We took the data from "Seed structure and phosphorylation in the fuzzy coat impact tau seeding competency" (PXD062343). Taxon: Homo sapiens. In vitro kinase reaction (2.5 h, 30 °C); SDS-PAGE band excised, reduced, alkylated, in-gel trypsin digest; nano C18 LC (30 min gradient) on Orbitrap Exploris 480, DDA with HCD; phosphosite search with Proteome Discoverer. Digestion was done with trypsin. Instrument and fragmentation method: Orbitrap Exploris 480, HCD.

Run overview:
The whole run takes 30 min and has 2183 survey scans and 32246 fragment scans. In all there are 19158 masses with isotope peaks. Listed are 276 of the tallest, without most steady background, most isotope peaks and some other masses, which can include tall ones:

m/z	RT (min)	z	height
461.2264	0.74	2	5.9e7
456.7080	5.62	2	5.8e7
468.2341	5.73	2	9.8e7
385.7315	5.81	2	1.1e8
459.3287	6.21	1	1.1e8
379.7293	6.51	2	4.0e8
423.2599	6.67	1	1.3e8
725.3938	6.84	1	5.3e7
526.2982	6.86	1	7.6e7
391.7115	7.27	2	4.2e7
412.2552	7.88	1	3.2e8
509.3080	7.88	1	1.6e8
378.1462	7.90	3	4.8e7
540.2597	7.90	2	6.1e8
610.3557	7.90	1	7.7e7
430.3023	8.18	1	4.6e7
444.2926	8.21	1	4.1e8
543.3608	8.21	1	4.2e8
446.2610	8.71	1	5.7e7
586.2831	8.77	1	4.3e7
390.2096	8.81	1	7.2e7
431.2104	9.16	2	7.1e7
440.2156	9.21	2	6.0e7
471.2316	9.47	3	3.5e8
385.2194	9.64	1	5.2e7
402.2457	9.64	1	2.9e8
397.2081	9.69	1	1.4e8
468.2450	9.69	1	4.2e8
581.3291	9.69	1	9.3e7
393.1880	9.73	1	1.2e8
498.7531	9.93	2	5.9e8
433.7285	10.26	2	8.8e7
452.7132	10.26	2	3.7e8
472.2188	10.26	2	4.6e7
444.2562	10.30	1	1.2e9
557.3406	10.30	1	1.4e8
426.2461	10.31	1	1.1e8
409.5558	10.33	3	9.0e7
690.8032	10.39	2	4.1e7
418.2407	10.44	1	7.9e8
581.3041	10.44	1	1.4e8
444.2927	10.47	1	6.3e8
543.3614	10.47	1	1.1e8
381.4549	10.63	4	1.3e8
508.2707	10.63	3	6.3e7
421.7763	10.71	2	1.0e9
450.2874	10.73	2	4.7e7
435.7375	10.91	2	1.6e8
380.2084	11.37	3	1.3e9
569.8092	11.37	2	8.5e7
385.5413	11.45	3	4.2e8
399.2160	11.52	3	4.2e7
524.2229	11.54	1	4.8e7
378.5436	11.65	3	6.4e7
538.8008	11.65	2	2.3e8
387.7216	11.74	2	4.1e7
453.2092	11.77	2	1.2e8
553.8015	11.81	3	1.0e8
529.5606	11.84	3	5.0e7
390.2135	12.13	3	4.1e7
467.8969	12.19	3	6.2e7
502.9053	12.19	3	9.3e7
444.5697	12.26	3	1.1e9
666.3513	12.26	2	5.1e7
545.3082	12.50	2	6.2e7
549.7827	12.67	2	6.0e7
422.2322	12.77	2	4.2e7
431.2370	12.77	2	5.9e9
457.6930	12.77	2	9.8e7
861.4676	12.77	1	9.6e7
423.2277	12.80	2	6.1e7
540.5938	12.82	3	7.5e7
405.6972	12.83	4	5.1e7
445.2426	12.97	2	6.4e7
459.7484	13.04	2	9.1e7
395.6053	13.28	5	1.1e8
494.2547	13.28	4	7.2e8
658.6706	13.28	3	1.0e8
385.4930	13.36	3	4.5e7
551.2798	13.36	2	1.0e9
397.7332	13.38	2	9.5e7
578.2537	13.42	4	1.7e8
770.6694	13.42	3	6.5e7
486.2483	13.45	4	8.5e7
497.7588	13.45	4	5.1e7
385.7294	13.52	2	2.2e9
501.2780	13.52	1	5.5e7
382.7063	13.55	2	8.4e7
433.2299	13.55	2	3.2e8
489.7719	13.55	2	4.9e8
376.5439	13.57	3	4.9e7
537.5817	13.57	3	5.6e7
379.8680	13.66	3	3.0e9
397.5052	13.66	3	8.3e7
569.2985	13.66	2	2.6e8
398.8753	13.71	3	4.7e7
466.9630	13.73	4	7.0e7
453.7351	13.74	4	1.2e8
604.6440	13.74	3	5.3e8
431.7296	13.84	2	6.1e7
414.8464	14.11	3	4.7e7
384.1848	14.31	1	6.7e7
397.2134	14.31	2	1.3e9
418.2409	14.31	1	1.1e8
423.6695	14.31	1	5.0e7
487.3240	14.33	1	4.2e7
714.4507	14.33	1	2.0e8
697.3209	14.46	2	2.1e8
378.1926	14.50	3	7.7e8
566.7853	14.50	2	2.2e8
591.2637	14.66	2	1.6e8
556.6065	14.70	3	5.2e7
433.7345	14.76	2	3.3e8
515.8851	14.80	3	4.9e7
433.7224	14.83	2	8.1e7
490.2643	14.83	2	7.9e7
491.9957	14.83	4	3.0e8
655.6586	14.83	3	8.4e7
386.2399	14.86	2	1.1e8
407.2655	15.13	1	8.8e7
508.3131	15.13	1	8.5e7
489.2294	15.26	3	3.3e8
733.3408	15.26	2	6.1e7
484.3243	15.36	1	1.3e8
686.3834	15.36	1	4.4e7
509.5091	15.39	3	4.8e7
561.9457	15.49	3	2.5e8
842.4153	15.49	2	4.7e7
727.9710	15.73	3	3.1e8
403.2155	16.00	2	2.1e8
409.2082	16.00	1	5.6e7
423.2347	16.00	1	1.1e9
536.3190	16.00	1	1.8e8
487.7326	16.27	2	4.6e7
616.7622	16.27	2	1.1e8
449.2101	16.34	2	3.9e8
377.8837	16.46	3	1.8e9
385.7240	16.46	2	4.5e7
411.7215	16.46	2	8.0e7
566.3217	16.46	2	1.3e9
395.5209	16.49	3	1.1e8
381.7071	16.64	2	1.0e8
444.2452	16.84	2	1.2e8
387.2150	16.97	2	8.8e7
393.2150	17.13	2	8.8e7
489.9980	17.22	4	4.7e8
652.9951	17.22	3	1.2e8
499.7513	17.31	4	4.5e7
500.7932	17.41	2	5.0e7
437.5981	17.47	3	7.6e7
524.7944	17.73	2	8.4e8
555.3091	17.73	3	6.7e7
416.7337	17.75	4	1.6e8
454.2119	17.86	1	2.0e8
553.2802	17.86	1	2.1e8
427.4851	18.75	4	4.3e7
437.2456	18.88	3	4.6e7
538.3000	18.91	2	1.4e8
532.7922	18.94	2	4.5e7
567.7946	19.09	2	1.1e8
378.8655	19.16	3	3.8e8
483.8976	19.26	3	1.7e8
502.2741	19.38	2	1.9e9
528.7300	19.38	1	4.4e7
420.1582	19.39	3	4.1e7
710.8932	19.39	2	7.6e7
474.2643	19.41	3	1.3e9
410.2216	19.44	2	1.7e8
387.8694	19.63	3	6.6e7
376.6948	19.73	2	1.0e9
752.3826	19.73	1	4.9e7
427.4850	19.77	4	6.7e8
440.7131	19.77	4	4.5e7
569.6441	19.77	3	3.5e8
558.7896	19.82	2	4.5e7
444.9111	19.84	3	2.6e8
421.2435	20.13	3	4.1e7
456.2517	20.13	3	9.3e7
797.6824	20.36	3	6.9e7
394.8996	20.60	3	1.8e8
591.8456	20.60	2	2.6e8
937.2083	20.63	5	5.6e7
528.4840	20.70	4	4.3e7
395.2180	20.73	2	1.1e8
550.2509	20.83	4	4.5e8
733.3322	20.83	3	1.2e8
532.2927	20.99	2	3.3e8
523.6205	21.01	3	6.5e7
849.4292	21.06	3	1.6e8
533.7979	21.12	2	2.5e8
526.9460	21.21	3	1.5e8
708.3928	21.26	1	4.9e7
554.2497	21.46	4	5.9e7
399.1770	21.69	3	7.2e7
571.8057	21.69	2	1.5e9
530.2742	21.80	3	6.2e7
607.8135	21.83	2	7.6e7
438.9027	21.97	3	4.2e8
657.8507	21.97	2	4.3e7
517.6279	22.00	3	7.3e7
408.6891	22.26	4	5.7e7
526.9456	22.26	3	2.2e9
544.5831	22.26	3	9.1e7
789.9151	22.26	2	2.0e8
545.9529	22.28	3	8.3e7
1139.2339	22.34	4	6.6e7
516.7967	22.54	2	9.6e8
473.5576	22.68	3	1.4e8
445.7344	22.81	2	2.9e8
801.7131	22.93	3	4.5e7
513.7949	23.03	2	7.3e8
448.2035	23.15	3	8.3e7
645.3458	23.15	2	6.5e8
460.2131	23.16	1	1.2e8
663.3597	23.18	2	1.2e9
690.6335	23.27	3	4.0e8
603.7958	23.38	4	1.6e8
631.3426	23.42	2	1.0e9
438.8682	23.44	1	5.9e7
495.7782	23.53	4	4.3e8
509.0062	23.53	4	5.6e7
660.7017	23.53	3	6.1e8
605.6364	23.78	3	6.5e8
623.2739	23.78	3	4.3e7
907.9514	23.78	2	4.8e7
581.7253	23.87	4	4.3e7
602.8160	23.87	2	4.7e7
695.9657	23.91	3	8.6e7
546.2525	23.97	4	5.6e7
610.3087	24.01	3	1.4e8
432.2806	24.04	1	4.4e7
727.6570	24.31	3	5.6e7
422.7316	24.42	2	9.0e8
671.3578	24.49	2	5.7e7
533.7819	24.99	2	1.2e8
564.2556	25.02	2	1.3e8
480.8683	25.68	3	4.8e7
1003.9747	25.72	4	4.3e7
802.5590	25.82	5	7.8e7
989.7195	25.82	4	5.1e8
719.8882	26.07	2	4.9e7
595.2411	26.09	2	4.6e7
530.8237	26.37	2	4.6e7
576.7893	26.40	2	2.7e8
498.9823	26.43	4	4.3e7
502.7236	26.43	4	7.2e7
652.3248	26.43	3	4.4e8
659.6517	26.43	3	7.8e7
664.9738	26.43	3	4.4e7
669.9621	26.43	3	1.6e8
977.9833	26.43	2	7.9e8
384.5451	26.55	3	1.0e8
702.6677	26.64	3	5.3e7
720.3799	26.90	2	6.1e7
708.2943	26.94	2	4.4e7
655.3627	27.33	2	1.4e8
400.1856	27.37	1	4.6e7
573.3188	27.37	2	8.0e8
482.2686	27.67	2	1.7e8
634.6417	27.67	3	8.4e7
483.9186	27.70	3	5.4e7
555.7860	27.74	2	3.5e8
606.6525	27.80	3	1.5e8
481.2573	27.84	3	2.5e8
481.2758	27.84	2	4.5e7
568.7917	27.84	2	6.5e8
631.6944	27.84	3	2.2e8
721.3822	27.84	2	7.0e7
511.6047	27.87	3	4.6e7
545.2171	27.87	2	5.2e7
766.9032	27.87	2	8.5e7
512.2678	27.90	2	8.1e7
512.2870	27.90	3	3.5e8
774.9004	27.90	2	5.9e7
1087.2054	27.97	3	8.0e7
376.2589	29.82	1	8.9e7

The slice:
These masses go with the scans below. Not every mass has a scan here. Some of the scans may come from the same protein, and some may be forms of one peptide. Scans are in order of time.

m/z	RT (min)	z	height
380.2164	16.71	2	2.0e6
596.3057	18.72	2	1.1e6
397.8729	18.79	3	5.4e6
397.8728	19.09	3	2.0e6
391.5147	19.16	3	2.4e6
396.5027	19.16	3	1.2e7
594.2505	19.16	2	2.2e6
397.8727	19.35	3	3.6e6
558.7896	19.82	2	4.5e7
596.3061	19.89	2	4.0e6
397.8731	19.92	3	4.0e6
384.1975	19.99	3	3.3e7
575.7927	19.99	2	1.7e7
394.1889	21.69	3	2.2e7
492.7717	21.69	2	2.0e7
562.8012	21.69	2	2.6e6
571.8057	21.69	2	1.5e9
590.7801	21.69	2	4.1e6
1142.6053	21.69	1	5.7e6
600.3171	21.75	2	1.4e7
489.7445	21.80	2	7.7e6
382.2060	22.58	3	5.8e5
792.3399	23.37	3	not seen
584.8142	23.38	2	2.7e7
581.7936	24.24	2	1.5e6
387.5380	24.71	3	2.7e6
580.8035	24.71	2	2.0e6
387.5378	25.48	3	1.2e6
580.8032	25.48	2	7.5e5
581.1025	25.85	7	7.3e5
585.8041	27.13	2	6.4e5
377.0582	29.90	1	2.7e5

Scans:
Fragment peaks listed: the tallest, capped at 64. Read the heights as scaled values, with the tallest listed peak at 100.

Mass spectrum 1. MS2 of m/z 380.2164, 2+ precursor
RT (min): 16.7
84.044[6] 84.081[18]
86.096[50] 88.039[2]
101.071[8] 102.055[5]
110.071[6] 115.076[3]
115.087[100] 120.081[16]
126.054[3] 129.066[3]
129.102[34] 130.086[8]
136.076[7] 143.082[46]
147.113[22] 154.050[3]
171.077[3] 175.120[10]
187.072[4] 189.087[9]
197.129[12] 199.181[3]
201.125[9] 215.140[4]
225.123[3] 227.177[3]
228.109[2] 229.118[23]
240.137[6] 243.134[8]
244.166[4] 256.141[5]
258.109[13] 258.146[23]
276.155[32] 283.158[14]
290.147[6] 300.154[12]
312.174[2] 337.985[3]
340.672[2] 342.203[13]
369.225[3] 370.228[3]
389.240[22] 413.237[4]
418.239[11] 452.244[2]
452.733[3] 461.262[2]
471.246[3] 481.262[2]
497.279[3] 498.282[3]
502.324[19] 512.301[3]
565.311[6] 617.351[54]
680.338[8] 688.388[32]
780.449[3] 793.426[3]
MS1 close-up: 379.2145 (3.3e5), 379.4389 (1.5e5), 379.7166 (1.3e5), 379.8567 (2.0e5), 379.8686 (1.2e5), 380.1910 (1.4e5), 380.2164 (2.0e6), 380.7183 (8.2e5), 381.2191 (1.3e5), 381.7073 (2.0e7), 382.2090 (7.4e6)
Matched peaks: y1 (147.113) | y2 (276.155) | y3 (389.240) | y4 (502.324) | y5 (617.351) | y6 (688.388) | b2 (143.082) | b3 (258.109) | y1-H2O (129.102) | y1-NH3 (130.086) | y2-H2O (258.146) | a2 (115.087) | internal-AD (187.072) | internal-LL-CO (199.181) | internal-DL-CO (201.125) | internal-LE-CO (215.140) | internal-LE-H2O (225.123) | internal-LL (227.177) | internal-DL (229.118) | internal-LE (243.134) | internal-ADL (300.154) | internal-DLL (342.203) | internal-ADLL (413.237) | internal-DLLE (471.246) | imm. E-H2O (84.044) | imm. K-NH3 (84.081) | imm. L/I (86.096) | imm. D (88.039) | imm. E (102.055)
Proposed sequence: AADLLEK
Assignment confidence: very strong

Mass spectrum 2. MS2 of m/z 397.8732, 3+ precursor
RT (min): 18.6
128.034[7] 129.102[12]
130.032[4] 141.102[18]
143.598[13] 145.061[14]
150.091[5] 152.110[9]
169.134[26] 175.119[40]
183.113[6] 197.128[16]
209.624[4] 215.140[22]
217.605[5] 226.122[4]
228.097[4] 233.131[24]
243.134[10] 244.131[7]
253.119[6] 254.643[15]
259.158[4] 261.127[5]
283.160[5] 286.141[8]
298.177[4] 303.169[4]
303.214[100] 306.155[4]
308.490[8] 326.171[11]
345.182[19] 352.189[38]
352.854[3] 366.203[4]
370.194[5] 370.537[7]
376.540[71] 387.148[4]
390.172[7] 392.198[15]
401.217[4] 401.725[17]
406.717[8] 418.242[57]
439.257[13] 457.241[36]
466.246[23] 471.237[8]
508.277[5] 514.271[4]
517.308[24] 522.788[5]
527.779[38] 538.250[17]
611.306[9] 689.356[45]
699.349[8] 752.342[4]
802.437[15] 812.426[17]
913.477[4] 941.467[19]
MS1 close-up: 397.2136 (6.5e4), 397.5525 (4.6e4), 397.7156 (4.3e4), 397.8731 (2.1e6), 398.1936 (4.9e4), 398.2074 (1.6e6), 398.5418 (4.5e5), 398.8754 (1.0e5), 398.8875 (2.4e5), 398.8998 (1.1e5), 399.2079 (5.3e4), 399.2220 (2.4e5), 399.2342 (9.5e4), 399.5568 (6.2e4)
Matched peaks: y1 (175.119) | y2 (303.214) | y2 2+ (152.110) | y3 (418.242) | y3 2+ (209.624) | y4 (517.308) | y4 2+ (259.158) | y5 (689.356) | y5 2+ (345.182) | y6 (802.437) | y6 2+ (401.725) | y7 2+ (466.246) | y8 2+ (522.788) | b2 (261.127) | b3 (390.172) | y2-NH3 2+ (143.598) | y3-NH3 (401.217) | y7-H2O (913.477) | y7-H2O 2+ (457.241) | y8-NH3 2+ (514.271) | b2-CH4SO (197.128) | b3-CH4SO (326.171) | b4-CH4SO (439.257) | b5-CH4SO (611.306) | a2 (233.131) | precursor-CH4SO 3+ (376.540) | precursor-NH3 3+ (392.198) | internal-LE-CO (215.140) | internal-LE (243.134) | internal-DK (244.131) | internal-LD[Carbamidomethyl] (286.141)
Proposed sequence: M[Oxidation]LELD[Carbamidomethyl]VDKR
Assignment confidence: strong

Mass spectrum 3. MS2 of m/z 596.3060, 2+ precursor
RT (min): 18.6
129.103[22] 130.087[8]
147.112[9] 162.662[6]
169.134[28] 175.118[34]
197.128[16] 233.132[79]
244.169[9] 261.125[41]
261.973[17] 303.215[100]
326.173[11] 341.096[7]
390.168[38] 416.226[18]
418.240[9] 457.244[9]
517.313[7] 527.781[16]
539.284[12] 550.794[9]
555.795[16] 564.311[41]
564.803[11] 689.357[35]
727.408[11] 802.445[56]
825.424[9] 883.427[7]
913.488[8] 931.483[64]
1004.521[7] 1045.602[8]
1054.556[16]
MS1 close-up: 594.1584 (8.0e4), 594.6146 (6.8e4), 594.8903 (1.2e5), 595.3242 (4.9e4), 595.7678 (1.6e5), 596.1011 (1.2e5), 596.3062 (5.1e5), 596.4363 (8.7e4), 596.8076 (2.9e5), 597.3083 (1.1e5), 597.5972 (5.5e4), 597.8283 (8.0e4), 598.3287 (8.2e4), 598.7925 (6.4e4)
The same neutral mass as scan 2, in a different charge state and at about the same time. Shared peaks include that scan's b2, b3, y1, y2, y3, y4, y5 and y6.
Matched peaks: y1 (175.118) | y2 (303.215) | y3 (418.240) | y4 (517.313) | y5 (689.357) | y6 (802.445) | y7 (931.483) | b2 (261.125) | b3 (390.168) | y7-H2O (913.488) | y7-H2O 2+ (457.244) | b2-CH4SO (197.128) | b3-CH4SO (326.173) | a2 (233.132)
Proposed sequence: M[Oxidation]LELD[Carbamidomethyl]VDKR
Assignment confidence: strong

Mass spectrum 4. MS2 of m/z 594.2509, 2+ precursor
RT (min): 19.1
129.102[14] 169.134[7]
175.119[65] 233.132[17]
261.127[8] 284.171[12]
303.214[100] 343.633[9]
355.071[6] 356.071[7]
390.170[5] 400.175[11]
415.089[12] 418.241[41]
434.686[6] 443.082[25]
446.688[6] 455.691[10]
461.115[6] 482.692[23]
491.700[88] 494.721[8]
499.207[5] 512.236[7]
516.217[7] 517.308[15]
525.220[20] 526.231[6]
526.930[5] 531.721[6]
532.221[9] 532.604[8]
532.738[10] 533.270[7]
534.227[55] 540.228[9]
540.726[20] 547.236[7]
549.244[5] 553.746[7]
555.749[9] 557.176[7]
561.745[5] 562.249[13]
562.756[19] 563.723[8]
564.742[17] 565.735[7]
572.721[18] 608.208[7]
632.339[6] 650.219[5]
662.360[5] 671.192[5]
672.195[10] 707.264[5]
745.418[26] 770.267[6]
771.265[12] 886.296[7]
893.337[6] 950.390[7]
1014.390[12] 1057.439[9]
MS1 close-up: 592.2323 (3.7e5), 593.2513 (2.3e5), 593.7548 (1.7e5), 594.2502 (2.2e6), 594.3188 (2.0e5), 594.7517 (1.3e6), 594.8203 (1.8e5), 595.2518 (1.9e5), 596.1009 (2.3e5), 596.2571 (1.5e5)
Against scan 3, the neutral mass is about 4.11 Da lighter. Recurring here: that scan's b2, y1, y2, y3 and y4.
Matched peaks: y1 (175.119) | y2 (303.214) | y3 (418.241) | y4 (517.308) | y5 (632.339) | y6 (745.418) | b2 (261.127) | b3 (443.082) | b5 (671.192) | b6 (770.267) | a2 (233.132) | a3 (415.089) | precursor-CH4SO 2+ (562.249)
Proposed sequence: M[Oxidation]LELDVDKR with an iron(III) ion in place of three protons (+52.911 Da); the site is not settled
Assignment confidence: strong

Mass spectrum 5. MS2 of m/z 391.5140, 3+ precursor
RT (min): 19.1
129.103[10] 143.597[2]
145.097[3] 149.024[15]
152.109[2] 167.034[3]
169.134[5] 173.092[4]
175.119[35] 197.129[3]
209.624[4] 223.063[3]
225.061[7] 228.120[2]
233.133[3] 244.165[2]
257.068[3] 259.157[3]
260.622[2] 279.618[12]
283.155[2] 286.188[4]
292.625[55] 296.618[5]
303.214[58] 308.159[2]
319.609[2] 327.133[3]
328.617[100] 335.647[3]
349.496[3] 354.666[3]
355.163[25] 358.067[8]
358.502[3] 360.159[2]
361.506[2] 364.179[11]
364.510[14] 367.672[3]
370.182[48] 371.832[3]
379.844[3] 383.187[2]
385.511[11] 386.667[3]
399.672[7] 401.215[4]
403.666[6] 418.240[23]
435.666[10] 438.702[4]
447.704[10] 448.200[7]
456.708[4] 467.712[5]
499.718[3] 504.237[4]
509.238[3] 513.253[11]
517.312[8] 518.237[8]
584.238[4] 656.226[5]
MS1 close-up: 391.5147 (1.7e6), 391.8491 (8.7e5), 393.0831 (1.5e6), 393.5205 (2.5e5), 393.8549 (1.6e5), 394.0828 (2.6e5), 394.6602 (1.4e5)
Compared with scan 3, this peptide measures about 19.08 Da lighter. The peaks in common include scan 3's y1, y2, y3 and y4.
Matched peaks: y1 (175.119) | y2 (303.214) | y2 2+ (152.109) | y3 (418.240) | y3 2+ (209.624) | y4 (517.312) | y4 2+ (259.157) | y5 2+ (335.647) | y7 2+ (456.708) | y8 2+ (513.253) | b5 (656.226) | b8 2+ (499.718) | y2-NH3 (286.188) | y2-NH3 2+ (143.597) | y3-NH3 (401.215) | y5-NH3 2+ (327.133) | y6-H2O 2+ (383.187) | y7-H2O 2+ (447.704) | y7-NH3 2+ (448.200) | y8-H2O 2+ (504.237) | b2-CH4SO (197.129) | a2 (233.133) | precursor-CH4SO 3+ (370.182) | precursor-H2O 3+ (385.511)
Proposed sequence: M[Oxidation]LELDVDKR with a calcium ion in place of two protons (+37.947 Da) (unlocalised)
Assignment confidence: strong

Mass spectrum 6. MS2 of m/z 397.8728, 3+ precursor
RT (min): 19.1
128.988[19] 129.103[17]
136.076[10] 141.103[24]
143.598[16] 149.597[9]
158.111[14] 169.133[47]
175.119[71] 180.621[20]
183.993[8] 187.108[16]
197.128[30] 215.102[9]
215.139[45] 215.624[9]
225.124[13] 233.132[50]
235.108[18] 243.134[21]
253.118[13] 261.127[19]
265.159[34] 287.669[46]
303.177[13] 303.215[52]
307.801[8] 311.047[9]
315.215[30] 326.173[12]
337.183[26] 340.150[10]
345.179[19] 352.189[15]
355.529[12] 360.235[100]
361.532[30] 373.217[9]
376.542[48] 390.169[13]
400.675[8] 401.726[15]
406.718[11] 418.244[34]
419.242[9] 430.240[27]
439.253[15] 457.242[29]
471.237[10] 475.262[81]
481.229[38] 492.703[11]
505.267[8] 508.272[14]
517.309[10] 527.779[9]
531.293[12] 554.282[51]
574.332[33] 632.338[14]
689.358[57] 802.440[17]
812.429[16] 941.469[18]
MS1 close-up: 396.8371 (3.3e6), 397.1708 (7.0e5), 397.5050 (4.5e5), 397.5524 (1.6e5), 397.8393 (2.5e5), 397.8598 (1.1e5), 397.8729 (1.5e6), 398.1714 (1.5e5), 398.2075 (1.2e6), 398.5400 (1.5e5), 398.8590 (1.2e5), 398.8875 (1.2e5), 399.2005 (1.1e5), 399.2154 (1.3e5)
Same neutral mass as scan 3, in a different charge state and at about the same time. A modification may sit on another residue here, which would move the fragments between the two sites. Recurring here: that scan's b2, b3, y1, y5 and y6.
Matched peaks: y1 (175.119) | y2 (360.235) | y2 2+ (180.621) | y3 (475.262) | y4 (574.332) | y4 2+ (287.669) | y5 (689.358) | y5 2+ (345.179) | y6 (802.440) | y6 2+ (401.726) | b2 (261.127) | b3 (390.169) | y7-H2O 2+ (457.242) | b2-CH4SO (197.128) | b3-CH4SO (326.173) | b4-CH4SO (439.253) | b5-CH4SO (554.282) | a2 (233.132) | precursor-CH4SO 3+ (376.542)
Proposed sequence: M[Oxidation]LELDVDK[Carbamidomethyl]R
Assignment confidence: weak
Close rivals: M[Oxidation]LELDVD[Carbamidomethyl]KR (very weak)
The doubt is over which residue is modified.

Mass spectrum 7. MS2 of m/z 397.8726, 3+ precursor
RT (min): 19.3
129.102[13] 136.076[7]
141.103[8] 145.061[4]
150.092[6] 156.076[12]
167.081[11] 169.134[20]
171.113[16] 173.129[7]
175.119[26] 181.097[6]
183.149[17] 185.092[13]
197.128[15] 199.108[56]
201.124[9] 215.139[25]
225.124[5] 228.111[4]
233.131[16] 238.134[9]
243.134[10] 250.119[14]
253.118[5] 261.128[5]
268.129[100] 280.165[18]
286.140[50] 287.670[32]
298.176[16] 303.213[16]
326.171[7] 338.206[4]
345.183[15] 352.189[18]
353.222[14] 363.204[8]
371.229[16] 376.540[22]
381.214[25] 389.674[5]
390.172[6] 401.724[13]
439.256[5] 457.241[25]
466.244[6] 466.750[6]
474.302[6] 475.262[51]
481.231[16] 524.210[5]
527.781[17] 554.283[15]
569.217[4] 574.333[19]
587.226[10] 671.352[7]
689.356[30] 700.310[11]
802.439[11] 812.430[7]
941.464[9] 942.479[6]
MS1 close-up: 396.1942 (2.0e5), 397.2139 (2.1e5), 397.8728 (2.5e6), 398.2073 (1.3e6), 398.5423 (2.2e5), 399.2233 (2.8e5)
The same neutral mass as scan 3, in a different charge state. A modification may sit on another residue here, which would move the fragments between the two sites. Shared peaks include that scan's b2, b3, y1, y2, y5 and y6.
Matched peaks: y1 (175.119) | y2 (303.213) | y3 (475.262) | y3 2+ (238.134) | y4 (574.333) | y4 2+ (287.670) | y5 (689.356) | y5 2+ (345.183) | y6 (802.439) | y6 2+ (401.724) | y7 2+ (466.244) | b2 (261.128) | b3 (390.172) | y5-H2O (671.352) | y7-H2O 2+ (457.241) | b2-CH4SO (197.128) | b3-CH4SO (326.171) | b4-CH4SO (439.256) | b5-CH4SO (554.283) | a2 (233.131) | precursor-CH4SO 3+ (376.540) | y7 2+ iso1 (466.750)
Proposed sequence: M[Oxidation]LELDVD[Carbamidomethyl]KR
Assignment confidence: moderate

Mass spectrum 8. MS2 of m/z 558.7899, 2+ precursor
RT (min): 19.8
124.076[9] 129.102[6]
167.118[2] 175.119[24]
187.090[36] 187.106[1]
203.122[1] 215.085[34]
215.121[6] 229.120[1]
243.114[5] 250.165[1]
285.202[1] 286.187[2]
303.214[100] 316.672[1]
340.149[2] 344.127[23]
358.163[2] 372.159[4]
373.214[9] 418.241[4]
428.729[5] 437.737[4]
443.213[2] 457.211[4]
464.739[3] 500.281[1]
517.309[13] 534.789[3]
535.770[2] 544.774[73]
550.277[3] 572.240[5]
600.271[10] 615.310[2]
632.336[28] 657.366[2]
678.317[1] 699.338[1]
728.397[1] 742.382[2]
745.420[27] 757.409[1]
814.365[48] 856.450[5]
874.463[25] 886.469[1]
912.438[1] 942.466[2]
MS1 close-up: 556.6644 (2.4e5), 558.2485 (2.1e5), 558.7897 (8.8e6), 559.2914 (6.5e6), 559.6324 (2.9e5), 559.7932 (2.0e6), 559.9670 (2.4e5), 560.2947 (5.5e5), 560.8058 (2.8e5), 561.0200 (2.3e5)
Matched peaks: none
Proposed sequence: no reliable match

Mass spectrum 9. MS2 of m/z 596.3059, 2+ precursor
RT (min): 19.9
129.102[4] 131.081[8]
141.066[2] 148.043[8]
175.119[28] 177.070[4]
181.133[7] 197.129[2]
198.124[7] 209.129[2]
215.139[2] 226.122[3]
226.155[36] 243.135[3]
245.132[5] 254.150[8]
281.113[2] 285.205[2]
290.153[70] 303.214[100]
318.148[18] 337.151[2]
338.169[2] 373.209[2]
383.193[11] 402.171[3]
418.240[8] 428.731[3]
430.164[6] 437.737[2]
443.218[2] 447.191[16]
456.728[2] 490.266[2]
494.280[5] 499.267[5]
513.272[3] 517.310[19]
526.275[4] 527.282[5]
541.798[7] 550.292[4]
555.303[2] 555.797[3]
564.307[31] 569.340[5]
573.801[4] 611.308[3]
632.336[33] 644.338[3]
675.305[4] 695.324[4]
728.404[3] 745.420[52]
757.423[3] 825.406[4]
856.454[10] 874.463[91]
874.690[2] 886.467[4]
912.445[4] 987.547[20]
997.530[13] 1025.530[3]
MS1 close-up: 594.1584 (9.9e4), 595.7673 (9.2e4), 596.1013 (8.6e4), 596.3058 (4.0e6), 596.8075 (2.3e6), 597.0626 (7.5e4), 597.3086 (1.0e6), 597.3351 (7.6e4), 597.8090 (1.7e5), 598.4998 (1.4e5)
The same precursor as scan 3. A modification may sit on another residue here, which would move the fragments between the two sites. Recurring here: that scan's y1, y2, y3 and y4.
Matched peaks: y1 (175.119) | y2 (303.214) | y3 (418.240) | y4 (517.310) | y5 (632.336) | y6 (745.420) | y7 (874.463) | y7 2+ (437.737) | y8 (987.547) | y8 2+ (494.280) | b2 (318.148) | b3 (447.191) | b5 (675.305) | y2-H2O (285.205) | y7-H2O (856.454) | y7-H2O 2+ (428.731) | b2-CH4SO (254.150) | b3-CH4SO (383.193) | b5-CH4SO (611.308) | a1 (177.070) | a2 (290.153) | precursor-CH4SO 2+ (564.307) | internal-LE-CO (215.139) | internal-LE (243.135)
Proposed sequence: [Carbamidomethyl]-M[Oxidation]LELDVDKR
Assignment confidence: strong

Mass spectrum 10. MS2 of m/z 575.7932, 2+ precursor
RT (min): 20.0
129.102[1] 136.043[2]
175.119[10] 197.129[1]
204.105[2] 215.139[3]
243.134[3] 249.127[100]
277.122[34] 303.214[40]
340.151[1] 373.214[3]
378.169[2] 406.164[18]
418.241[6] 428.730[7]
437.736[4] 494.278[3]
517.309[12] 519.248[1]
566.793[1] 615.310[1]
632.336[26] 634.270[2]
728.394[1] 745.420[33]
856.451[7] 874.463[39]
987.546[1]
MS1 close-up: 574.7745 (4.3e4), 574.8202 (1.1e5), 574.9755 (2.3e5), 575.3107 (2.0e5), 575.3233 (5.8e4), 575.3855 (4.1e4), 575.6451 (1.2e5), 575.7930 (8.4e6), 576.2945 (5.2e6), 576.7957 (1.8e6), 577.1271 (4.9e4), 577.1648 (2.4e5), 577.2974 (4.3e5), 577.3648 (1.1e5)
Against scan 9, this peptide measures about 41.03 Da lighter. The peaks in common include scan 9's y3, y4, y5, y6, y7, y7 2+, y8 and y8 2+. Shifted by that mass: scan 9's b2 to 277.122, b3 to 406.164, b5 to 634.270.
Matched peaks: y1 (175.119) | y2 (303.214) | y3 (418.241) | y4 (517.309) | y5 (632.336) | y6 (745.420) | y6 2+ (373.214) | y7 (874.463) | y7 2+ (437.736) | y8 (987.546) | y8 2+ (494.278) | b2 (277.122) | b3 (406.164) | b4 (519.248) | b5 (634.270) | y5-NH3 (615.310) | y6-NH3 (728.394) | y7-H2O (856.451) | y7-H2O 2+ (428.730) | a1 (136.043) | a2 (249.127) | a3 (378.169) | internal-LE-CO (215.139) | internal-LE (243.134)
Proposed sequence: M[Dioxidation]LELDVDKR
Assignment confidence: strong

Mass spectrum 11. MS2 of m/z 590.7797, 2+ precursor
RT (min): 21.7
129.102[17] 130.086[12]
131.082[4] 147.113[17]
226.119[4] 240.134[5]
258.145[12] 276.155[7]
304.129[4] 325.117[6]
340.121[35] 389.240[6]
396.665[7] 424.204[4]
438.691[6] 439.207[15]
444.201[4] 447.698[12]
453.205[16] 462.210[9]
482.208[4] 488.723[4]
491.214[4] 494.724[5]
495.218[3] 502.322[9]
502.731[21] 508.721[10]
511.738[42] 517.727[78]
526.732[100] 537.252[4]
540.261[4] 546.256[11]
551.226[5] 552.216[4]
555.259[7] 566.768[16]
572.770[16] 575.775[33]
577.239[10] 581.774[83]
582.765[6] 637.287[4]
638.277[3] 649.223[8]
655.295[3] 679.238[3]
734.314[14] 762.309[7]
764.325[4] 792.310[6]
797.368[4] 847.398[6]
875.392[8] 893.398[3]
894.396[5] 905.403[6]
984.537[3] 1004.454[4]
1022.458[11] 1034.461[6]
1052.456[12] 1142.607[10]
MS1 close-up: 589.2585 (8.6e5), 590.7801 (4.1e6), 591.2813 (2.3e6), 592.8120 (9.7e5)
Against scan 1, the neutral mass is about 421.13 Da heavier. Shared peaks include scan 1's y1, y2, y3 and y4. Moved by the same mass: scan 1's b3 to 679.238 (b7 here).
Matched peaks: y1 (147.113) | y2 (276.155) | y3 (389.240) | y4 (502.322) | y5 (655.295) | y7 (797.368) | y9 2+ (511.738) | y10 2+ (555.259) | b7 (679.238) | b8 (792.310) | b9 (905.403) | y1-H2O (129.102) | y1-NH3 (130.086) | y2-H2O (258.145) | y5-H2O (637.287) | y5-NH3 (638.277) | y9-H2O (1004.454) | y9-H2O 2+ (502.731) | y10-H2O 2+ (546.256) | a2 (131.082) | a8 (764.325) | precursor-H2O 2+ (581.774)
Proposed sequence: ASPQAADLLEK with a calcium ion in place of two protons (+37.947 Da) (unlocalised)
Assignment confidence: strong

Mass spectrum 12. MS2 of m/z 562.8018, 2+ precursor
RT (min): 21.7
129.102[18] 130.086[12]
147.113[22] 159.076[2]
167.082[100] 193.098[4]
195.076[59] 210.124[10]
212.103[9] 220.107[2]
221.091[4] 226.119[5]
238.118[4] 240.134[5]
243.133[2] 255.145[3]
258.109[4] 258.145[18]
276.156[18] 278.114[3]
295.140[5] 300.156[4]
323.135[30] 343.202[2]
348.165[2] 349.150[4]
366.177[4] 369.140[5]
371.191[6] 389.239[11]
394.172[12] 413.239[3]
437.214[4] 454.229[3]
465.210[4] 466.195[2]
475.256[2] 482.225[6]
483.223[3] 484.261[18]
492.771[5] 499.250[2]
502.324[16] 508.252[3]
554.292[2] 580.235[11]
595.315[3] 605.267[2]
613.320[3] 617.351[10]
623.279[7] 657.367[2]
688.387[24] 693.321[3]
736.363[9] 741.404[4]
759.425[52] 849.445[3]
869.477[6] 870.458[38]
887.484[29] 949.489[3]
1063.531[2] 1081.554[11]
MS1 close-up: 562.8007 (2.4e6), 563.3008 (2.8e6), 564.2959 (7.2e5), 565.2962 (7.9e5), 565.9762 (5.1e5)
Against scan 11, this peptide measures about 55.96 Da lighter. Shared peaks include scan 11's y1, y2, y3 and y4. Shifted by that mass: that scan's b7 to 623.279, b8 to 736.363, b9 to 849.445.
Matched peaks: y1 (147.113) | y2 (276.156) | y3 (389.239) | y4 (502.324) | y5 (617.351) | y6 (688.387) | y7 (759.425) | y8 (887.484) | y9 2+ (492.771) | b3 (238.118) | b4 (366.177) | b5 (437.214) | b6 (508.252) | b7 (623.279) | b8 (736.363) | b9 (849.445) | y1-H2O (129.102) | y1-NH3 (130.086) | y2-H2O (258.145) | y8-H2O (869.477) | y8-NH3 (870.458) | y9-NH3 2+ (484.261) | b3-H2O (220.107) | b4-H2O (348.165) | b4-NH3 (349.150) | b7-H2O (605.267) | a3 (210.124) | precursor-NH3 2+ (554.292) | internal-S[Dehydrated]P (167.082) | internal-PQ (226.119) | internal-LE (243.133) | internal-AAD (258.109) | internal-S[Dehydrated]PQ (295.140) | internal-ADL (300.156) | internal-AADL (371.191) | internal-ADLL (413.239) | internal-PQAAD (483.223)
Proposed sequence: AS[Dehydrated]PQAADLLEK
Assignment confidence: strong

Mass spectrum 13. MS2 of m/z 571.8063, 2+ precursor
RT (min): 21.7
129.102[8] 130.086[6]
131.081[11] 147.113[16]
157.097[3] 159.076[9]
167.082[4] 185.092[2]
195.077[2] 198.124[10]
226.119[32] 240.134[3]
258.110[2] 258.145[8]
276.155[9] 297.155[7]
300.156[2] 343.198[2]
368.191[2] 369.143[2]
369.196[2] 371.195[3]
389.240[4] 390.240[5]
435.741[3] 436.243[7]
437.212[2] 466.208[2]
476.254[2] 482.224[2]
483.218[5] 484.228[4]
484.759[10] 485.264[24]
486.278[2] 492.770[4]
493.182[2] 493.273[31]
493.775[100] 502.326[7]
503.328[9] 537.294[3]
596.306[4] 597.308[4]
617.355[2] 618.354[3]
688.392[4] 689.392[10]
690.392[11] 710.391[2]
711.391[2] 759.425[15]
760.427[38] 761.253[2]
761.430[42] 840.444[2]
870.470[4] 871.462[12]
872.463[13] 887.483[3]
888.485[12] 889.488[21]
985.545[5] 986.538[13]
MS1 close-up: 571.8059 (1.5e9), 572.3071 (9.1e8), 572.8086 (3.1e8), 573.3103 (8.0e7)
Compared with scan 12, this peptide measures about 18.01 Da heavier. Recurring here: that scan's y2, y3, y4, y5, y6, y7, y8 and y9 2+.
Matched peaks: y1 (147.113) | y2 (276.155) | y3 (389.240) | y4 (502.326) | y5 (617.355) | y6 (688.392) | y7 (759.425) | y8 (887.483) | y9 2+ (492.770) | b2 (159.076) | y1-H2O (129.102) | y1-NH3 (130.086) | y2-H2O (258.145) | b5-H2O (437.212) | a2 (131.081)
Proposed sequence: ASPQAADLLEK
Assignment confidence: very strong

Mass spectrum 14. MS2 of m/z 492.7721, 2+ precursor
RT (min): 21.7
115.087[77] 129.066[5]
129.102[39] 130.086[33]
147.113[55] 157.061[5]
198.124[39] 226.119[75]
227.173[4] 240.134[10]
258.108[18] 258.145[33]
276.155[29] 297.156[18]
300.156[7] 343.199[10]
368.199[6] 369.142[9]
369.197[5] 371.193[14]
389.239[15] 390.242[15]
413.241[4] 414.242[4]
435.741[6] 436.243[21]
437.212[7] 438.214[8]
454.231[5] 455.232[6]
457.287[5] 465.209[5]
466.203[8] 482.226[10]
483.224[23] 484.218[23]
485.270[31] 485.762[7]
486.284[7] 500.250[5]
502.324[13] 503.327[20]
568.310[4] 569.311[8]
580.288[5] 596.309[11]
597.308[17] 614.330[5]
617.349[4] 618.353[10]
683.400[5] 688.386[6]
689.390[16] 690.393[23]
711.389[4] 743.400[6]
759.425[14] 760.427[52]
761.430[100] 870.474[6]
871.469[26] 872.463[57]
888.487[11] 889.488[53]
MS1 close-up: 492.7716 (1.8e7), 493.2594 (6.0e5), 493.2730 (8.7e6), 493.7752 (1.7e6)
Relative to scan 13, this peptide measures about 158.07 Da lighter. The two peak together, so the shorter may have broken off the longer in the ion source. The peaks in common include that scan's y1, y2, y3, y4, y5, y6 and y7.
Matched peaks: y1 (147.113) | y2 (276.155) | y3 (389.239) | y4 (502.324) | y5 (617.349) | y6 (688.386) | y7 (759.425) | b2 (226.119) | b3 (297.156) | b5 (483.224) | b6 (596.309) | y1-H2O (129.102) | y1-NH3 (130.086) | y2-H2O (258.145) | b5-H2O (465.209) | a2 (198.124) | a6 (568.310) | internal-AAD (258.108) | internal-ADL (300.156) | internal-AADL (371.193) | internal-ADLL (413.241)
Proposed sequence: PQAADLLEK
Assignment confidence: very strong

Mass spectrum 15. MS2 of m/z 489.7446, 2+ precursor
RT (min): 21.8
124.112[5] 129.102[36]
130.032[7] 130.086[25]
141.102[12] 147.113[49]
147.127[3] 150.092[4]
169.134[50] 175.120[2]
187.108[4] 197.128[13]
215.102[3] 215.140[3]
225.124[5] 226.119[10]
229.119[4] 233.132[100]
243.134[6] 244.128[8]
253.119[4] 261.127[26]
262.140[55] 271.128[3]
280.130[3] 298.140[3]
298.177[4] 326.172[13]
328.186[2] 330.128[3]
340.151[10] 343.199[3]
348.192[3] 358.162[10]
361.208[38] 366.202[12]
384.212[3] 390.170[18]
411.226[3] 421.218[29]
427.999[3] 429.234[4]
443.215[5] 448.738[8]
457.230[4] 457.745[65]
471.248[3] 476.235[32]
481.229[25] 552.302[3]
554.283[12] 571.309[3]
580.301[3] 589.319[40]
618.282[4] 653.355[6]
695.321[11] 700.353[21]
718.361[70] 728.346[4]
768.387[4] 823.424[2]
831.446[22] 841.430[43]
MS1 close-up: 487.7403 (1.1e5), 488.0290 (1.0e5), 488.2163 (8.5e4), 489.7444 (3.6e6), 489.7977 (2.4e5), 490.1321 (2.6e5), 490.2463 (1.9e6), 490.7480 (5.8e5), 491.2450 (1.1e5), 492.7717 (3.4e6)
Compared with scan 3, this peptide measures about 213.12 Da lighter. The peaks in common include scan 3's b2 and b3. Moved by the same mass: that scan's y5 to 476.235 (y4 here), y6 to 589.319 (y5 here), y7 to 718.361 (y6 here).
Matched peaks: y1 (147.113) | y2 (262.140) | y3 (361.208) | y4 (476.235) | y5 (589.319) | y6 (718.361) | y7 (831.446) | b2 (261.127) | b3 (390.170) | b5 (618.282) | y1-H2O (129.102) | y1-NH3 (130.086) | y2-H2O (244.128) | y3-H2O (343.199) | y5-H2O (571.309) | y6-H2O (700.353) | b2-CH4SO (197.128) | b3-CH4SO (326.172) | b5-CH4SO (554.283) | b6-CH4SO (653.355) | a2 (233.132) | precursor-CH4SO 2+ (457.745) | precursor-NH3 2+ (481.229) | internal-DV-CO (187.108) | internal-DV (215.102) | internal-LE-CO (215.140) | internal-LE-H2O (225.124) | internal-LD (229.119) | internal-LE (243.134) | internal-LDV (328.186) | internal-DVD (330.128) | internal-ELD-H2O (340.151) | internal-ELD (358.162) | internal-LDVD (443.215) | internal-ELDV (457.230) | internal-LELD (471.248)
Proposed sequence: M[Oxidation]LELDVDK
Assignment confidence: very strong

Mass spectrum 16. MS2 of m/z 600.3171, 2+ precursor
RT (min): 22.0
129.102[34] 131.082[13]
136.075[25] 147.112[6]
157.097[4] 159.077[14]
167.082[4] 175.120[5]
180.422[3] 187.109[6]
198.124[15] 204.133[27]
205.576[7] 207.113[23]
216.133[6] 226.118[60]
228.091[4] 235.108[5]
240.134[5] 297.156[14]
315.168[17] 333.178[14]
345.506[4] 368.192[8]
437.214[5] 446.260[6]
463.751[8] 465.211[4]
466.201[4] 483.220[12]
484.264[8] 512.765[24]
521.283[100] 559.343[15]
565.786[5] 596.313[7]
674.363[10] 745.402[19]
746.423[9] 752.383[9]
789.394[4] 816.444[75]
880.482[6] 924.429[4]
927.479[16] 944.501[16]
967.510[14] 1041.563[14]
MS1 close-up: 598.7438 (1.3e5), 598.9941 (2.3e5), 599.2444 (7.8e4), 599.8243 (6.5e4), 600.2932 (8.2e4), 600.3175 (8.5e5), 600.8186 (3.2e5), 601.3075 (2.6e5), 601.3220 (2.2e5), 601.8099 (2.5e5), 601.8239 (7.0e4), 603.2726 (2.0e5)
Against scan 13, this peptide measures about 57.02 Da heavier. Recurring here: scan 13's b2 and y1. Moved by the same mass: scan 13's y2 to 333.178, y3 to 446.260, y4 to 559.343, y5 to 674.363, y6 to 745.402.
Matched peaks: y1 (147.112) | y2 (333.178) | y3 (446.260) | y4 (559.343) | y5 (674.363) | y6 (745.402) | y7 (816.444) | y8 (944.501) | y9 (1041.563) | y9 2+ (521.283) | b2 (159.077) | y1-H2O (129.102) | y2-H2O (315.168) | y8-NH3 (927.479) | y8-H2O 2+ (463.751) | y9-NH3 2+ (512.765) | b5-H2O (437.214) | a2 (131.082) | internal-PQ-CO (198.124) | internal-PQ (226.118) | internal-PQA (297.156) | internal-PQAA (368.192) | internal-PQAAD (483.220)
Proposed sequence: ASPQAADLLE[Carbamidomethyl]K
Assignment confidence: weak
Close rivals: ASPQAADLLEK[Carbamidomethyl] (very weak)
The doubt is over which residue is modified.

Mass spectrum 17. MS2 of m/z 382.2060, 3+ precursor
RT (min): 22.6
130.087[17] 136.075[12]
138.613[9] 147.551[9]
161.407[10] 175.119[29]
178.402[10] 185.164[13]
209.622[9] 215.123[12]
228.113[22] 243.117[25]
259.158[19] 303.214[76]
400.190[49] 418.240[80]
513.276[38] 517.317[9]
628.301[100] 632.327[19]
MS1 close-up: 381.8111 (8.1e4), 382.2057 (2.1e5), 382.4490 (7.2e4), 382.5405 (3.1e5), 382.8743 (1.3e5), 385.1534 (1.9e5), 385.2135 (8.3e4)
Against scan 10, the neutral mass is about 5.98 Da lighter. Shared peaks include that scan's y1, y2 and y3. Shifted by that mass: that scan's b3 to 400.190, b4 to 513.276, b5 to 628.301.
Matched peaks: y1 (175.119) | y2 (303.214) | y3 (418.240) | y3 2+ (209.622) | y4 2+ (259.158) | b3 (400.190) | b4 (513.276) | b5 (628.301)
Proposed sequence: [Delta:H(2)C(2)]-MLELDVDKR
Assignment confidence: strong

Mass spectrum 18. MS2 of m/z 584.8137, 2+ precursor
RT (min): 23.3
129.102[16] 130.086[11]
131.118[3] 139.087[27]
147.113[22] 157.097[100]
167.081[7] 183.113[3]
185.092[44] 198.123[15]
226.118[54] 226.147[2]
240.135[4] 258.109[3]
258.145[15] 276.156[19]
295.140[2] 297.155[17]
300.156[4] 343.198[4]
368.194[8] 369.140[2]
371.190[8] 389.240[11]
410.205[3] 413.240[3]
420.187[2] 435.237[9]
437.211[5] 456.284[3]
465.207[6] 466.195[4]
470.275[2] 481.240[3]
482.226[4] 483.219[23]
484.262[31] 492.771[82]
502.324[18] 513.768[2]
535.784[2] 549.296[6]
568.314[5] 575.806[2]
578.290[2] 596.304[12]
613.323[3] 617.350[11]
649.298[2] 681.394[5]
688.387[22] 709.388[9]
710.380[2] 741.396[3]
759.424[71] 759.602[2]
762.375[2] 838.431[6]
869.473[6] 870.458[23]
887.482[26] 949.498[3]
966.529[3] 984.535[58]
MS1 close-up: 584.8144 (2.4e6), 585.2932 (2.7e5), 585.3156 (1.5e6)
Matched peaks: y1 (147.113) | y2 (276.156) | y3 (389.240) | y4 (502.324) | y5 (617.350) | y6 (688.387) | y7 (759.424) | y8 (887.482) | y9 (984.535) | y9 2+ (492.771) | b2 (185.092) | b4 (410.205) | b5 (481.240) | y1-H2O (129.102) | y1-NH3 (130.086) | y2-H2O (258.145) | y8-H2O (869.473) | y8-NH3 (870.458) | y8-H2O 2+ (435.237) | y9-H2O (966.529) | y9-NH3 2+ (484.262) | b2-H2O (167.081) | b7-H2O (649.298) | b8-H2O (762.375) | a2 (157.097) | precursor-H2O 2+ (575.806) | internal-PQ-CO (198.123) | internal-PQ (226.118) | internal-AAD (258.109) | internal-PQA (297.155) | internal-ADL (300.156) | internal-PQAA (368.194) | internal-AADL (371.190) | internal-ADLL (413.240) | internal-PQAAD (483.219) | internal-PQAADL (596.304)
Proposed sequence: [Delta:H(2)C(2)]-ASPQAADLLEK
Assignment confidence: weak

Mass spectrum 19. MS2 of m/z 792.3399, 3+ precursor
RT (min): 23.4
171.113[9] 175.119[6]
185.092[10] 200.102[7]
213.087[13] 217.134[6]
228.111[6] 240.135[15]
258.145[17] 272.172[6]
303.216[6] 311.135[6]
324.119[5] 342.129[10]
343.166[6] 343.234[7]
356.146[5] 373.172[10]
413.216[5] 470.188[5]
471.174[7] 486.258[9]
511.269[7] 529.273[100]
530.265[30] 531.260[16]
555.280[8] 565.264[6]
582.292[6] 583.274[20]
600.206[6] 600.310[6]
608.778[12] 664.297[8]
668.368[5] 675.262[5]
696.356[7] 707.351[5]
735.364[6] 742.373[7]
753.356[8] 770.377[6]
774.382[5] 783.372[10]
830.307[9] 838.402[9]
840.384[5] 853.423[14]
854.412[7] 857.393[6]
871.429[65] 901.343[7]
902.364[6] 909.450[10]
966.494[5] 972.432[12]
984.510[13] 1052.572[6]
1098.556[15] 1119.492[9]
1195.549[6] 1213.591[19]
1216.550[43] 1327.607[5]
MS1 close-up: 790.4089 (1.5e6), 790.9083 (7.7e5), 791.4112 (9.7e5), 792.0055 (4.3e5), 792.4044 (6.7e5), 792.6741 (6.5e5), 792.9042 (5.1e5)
Matched peaks: y3 (413.216) | y6 (742.373) | y7 (857.393) | y8 (972.432) | y9 (1119.492) | y10 (1216.550) | y10 2+ (608.778) | b2 (213.087) | b3 (342.129) | b4 (471.174) | b5 (600.206) | b7 (830.307) | b8 (901.343) | y2-H2O (258.145) | y7-NH3 (840.384) | y11-NH3 2+ (664.297) | b3-H2O (324.119) | a2 (185.092) | internal-PEE (356.146)
Proposed sequence: DPEEETEAQQPFDDSLEHEK via the M+2 peak
Assignment confidence: very strong

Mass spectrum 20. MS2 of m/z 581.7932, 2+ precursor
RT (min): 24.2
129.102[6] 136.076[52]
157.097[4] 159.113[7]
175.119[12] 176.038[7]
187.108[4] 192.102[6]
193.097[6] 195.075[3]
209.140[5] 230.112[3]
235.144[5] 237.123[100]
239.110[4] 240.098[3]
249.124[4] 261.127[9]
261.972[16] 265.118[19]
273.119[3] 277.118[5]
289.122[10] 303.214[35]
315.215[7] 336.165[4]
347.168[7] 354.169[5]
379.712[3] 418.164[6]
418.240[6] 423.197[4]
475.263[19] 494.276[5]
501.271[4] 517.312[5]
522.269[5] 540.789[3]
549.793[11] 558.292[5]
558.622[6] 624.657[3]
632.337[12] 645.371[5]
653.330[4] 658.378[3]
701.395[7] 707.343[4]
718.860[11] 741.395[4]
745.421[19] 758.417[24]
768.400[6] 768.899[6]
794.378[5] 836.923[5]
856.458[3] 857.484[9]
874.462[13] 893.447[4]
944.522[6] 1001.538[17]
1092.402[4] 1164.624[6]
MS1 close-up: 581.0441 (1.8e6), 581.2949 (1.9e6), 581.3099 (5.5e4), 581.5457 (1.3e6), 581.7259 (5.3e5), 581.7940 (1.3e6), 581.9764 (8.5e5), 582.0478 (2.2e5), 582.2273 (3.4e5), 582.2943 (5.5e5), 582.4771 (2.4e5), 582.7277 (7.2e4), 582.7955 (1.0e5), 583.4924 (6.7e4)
Compared with scan 9, this peptide measures about 29.03 Da lighter. Recurring here: scan 9's y1, y2, y3, y4, y5, y6, y7 and y8 2+. Moved by the same mass: that scan's b2 to 289.122, b3 to 418.164.
Matched peaks: y1 (175.119) | y2 (303.214) | y3 (418.240) | y4 (517.312) | y5 (632.337) | y6 (745.421) | y7 (874.462) | y8 2+ (494.276) | b1 (176.038) | b2 (289.122) | b3 (418.164) | y7-H2O (856.458) | a2 (261.127) | precursor-CH4SO 2+ (549.793)
Proposed sequence: [Formyl]-M[Oxidation]LELDVDKR
Assignment confidence: strong

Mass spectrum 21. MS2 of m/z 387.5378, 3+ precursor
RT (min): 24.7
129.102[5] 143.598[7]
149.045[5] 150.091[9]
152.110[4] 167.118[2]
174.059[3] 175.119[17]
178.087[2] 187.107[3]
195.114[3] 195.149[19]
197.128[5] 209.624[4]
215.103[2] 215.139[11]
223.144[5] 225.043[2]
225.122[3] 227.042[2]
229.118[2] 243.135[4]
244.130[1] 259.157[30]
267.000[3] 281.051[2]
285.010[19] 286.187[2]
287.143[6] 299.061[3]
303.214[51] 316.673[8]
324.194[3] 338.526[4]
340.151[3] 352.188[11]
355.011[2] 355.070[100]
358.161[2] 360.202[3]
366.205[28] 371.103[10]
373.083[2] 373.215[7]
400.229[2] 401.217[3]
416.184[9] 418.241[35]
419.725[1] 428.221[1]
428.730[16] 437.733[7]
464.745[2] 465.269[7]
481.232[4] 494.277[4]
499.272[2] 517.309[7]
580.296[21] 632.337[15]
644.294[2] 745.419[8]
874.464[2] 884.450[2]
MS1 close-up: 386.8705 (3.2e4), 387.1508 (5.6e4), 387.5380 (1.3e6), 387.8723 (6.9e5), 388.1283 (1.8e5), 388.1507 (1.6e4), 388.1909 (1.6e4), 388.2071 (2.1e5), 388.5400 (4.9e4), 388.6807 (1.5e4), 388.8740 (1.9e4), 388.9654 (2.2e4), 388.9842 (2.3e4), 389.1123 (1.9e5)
Relative to scan 17, this peptide measures about 16.00 Da heavier. Shared peaks include scan 17's y1, y2, y3, y3 2+ and y4 2+. Moved by the same mass: scan 17's b3 to 416.184, b5 to 644.294.
Matched peaks: y1 (175.119) | y2 (303.214) | y2 2+ (152.110) | y3 (418.241) | y3 2+ (209.624) | y4 (517.309) | y4 2+ (259.157) | y5 (632.337) | y5 2+ (316.673) | y6 (745.419) | y6 2+ (373.215) | y7 (874.464) | y7 2+ (437.733) | y8 2+ (494.277) | b1 (174.059) | b2 (287.143) | b3 (416.184) | b5 (644.294) | y2-NH3 (286.187) | y2-NH3 2+ (143.598) | y3-H2O (400.229) | y3-NH3 (401.217) | y7-H2O 2+ (428.730) | b2-CH4SO (223.144) | b3-CH4SO (352.188) | b4-CH4SO (465.269) | b5-CH4SO (580.296) | precursor-CH4SO 3+ (366.205) | internal-DV-CO (187.107) | internal-DV (215.103) | internal-LE-CO (215.139) | internal-LE-H2O (225.122) | internal-LD (229.118) | internal-LE (243.135) | internal-DK (244.130) | internal-ELD-H2O (340.151) | internal-ELD (358.161)
Proposed sequence: [Delta:H(2)C(2)]-M[Oxidation]LELDVDKR
Assignment confidence: strong

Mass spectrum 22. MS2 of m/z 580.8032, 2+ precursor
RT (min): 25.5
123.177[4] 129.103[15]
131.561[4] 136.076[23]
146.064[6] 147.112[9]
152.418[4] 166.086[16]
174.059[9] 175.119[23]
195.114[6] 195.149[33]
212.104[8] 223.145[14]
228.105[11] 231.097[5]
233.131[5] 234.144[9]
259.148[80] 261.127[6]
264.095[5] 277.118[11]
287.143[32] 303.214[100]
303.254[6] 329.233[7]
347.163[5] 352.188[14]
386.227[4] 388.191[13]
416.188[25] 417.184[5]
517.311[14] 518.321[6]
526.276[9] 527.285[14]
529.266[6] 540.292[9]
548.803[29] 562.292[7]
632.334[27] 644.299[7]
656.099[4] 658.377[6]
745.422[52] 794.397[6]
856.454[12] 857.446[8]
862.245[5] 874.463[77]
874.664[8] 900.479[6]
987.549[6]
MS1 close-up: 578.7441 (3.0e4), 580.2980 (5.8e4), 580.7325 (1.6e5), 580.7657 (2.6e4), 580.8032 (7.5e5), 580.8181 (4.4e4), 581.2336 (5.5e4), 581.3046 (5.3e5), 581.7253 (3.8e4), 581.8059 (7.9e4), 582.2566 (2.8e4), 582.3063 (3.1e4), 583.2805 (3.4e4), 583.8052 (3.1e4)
Same neutral mass as scan 21, in a different charge state. Shared peaks include that scan's b3, b5, y1, y2, y4, y5, y6 and y7.
Matched peaks: y1 (175.119) | y2 (303.214) | y4 (517.311) | y5 (632.334) | y6 (745.422) | y7 (874.463) | y8 (987.549) | b1 (174.059) | b2 (287.143) | b3 (416.188) | b4 (529.266) | b5 (644.299) | y7-H2O (856.454) | y7-NH3 (857.446) | b2-CH4SO (223.145) | b3-CH4SO (352.188) | b7-CH4SO (794.397) | a1 (146.064) | a2 (259.148) | a3 (388.191) | precursor-CH4SO 2+ (548.803)
Proposed sequence: [Delta:H(2)C(2)]-M[Oxidation]LELDVDKR
Assignment confidence: strong

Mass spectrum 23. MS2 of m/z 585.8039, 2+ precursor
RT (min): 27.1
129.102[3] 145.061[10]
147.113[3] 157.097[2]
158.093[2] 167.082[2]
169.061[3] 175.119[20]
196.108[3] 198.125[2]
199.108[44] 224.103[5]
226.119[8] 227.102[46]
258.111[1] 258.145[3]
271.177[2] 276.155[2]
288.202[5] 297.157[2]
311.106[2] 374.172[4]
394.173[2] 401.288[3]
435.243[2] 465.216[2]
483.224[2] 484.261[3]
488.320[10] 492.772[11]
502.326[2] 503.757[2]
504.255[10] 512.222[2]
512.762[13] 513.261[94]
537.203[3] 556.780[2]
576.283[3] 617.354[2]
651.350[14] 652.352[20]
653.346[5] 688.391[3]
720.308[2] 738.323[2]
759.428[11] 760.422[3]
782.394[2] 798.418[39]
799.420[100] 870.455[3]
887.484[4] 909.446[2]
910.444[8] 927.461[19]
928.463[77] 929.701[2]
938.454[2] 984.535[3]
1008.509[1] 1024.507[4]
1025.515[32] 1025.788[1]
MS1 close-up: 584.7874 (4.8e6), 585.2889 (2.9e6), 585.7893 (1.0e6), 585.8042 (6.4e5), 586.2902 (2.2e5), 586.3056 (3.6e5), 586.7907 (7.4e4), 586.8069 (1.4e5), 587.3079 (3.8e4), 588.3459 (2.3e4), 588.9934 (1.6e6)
Matched peaks: y1 (147.113) | y2 (276.155) | y4 (502.326) | y5 (617.354) | y6 (688.391) | y7 (759.428) | y8 (887.484) | y9 (984.535) | y9 2+ (492.772) | b5 (483.224) | b10 (1024.507) | y1-H2O (129.102) | y2-H2O (258.145) | y8-NH3 (870.455) | y8-H2O 2+ (435.243) | y9-NH3 2+ (484.261) | b2-H2O (169.061) | b4-H2O (394.173) | b5-H2O (465.216)
Proposed sequence: [Formyl]-ASPQAADLLEK
Assignment confidence: very weak
Close rivals: AS[Formyl]PQAADLLEK (very weak)
The doubt is over which residue is modified.

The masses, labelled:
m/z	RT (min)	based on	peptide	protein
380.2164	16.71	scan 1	AADLLEK	MAPK13
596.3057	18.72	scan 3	M[Oxidation]LELD[Carbamidomethyl]VDKR	MAPK13
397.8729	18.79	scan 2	M[Oxidation]LELD[Carbamidomethyl]VDKR	MAPK13
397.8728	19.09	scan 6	M[Oxidation]LELDVDK[Carbamidomethyl]R (uncertain)	MAPK13, if the peptide is right
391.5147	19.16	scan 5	M[Oxidation]LELDVDKR + a calcium ion in place of two protons (+37.947 Da) (site open)	MAPK13
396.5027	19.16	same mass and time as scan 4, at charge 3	M[Oxidation]LELDVDKR and an iron(III) ion in place of three protons (+52.911 Da), position not fixed by the fragments	MAPK13
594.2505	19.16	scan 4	M[Oxidation]LELDVDKR, carrying an iron(III) ion in place of three protons (+52.911 Da) at an undetermined site	MAPK13
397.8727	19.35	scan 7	M[Oxidation]LELDVD[Carbamidomethyl]KR (uncertain)	MAPK13, if the peptide is right
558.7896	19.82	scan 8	unassigned	-
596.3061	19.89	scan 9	[Carbamidomethyl]-M[Oxidation]LELDVDKR	MAPK13
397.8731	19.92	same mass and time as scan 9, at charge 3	[Carbamidomethyl]-M[Oxidation]LELDVDKR	MAPK13
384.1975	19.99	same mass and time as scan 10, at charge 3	M[Dioxidation]LELDVDKR	MAPK13
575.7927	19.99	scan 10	M[Dioxidation]LELDVDKR	MAPK13
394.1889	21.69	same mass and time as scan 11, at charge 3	ASPQAADLLEK with a calcium ion in place of two protons (+37.947 Da); the site is not settled	MAPK13
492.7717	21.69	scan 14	PQAADLLEK	MAPK13
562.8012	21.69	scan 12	AS[Dehydrated]PQAADLLEK	MAPK13
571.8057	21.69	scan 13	ASPQAADLLEK	MAPK13
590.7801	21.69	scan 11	ASPQAADLLEK with a calcium ion in place of two protons (+37.947 Da); the site is not settled	MAPK13
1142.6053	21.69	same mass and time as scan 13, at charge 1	ASPQAADLLEK	MAPK13
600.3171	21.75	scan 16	ASPQAADLLE[Carbamidomethyl]K (uncertain)	MAPK13, if the peptide is right
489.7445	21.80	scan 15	M[Oxidation]LELDVDK	MAPK13
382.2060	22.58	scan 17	[Delta:H(2)C(2)]-MLELDVDKR	MAPK13
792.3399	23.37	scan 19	DPEEETEAQQPFDDSLEHEK via the M+2 peak	MAPK13
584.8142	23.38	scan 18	[Delta:H(2)C(2)]-ASPQAADLLEK (only a guess)	MAPK13, if the peptide is right
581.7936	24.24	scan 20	[Formyl]-M[Oxidation]LELDVDKR	MAPK13
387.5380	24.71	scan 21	[Delta:H(2)C(2)]-M[Oxidation]LELDVDKR	MAPK13
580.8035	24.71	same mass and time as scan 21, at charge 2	[Delta:H(2)C(2)]-M[Oxidation]LELDVDKR	MAPK13
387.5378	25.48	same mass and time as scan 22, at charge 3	[Delta:H(2)C(2)]-M[Oxidation]LELDVDKR	MAPK13
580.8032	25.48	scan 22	[Delta:H(2)C(2)]-M[Oxidation]LELDVDKR	MAPK13
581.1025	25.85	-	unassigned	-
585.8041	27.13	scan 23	[Formyl]-ASPQAADLLEK (only a guess)	MAPK13, if the peptide is right
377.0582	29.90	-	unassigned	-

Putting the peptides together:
- Scans 1, 2, 3, 4, 5, 9, 10, 11, 12, 13, 14, 15, 17, 19, 20, 21 and 22: 6 peptides of Mitogen-activated protein kinase 13 (MAPK13, O15264). These scans cover residues 277-296 and 313-332 of its 365 residues. Scans 6, 7, 16, 18 and 23 may belong here too.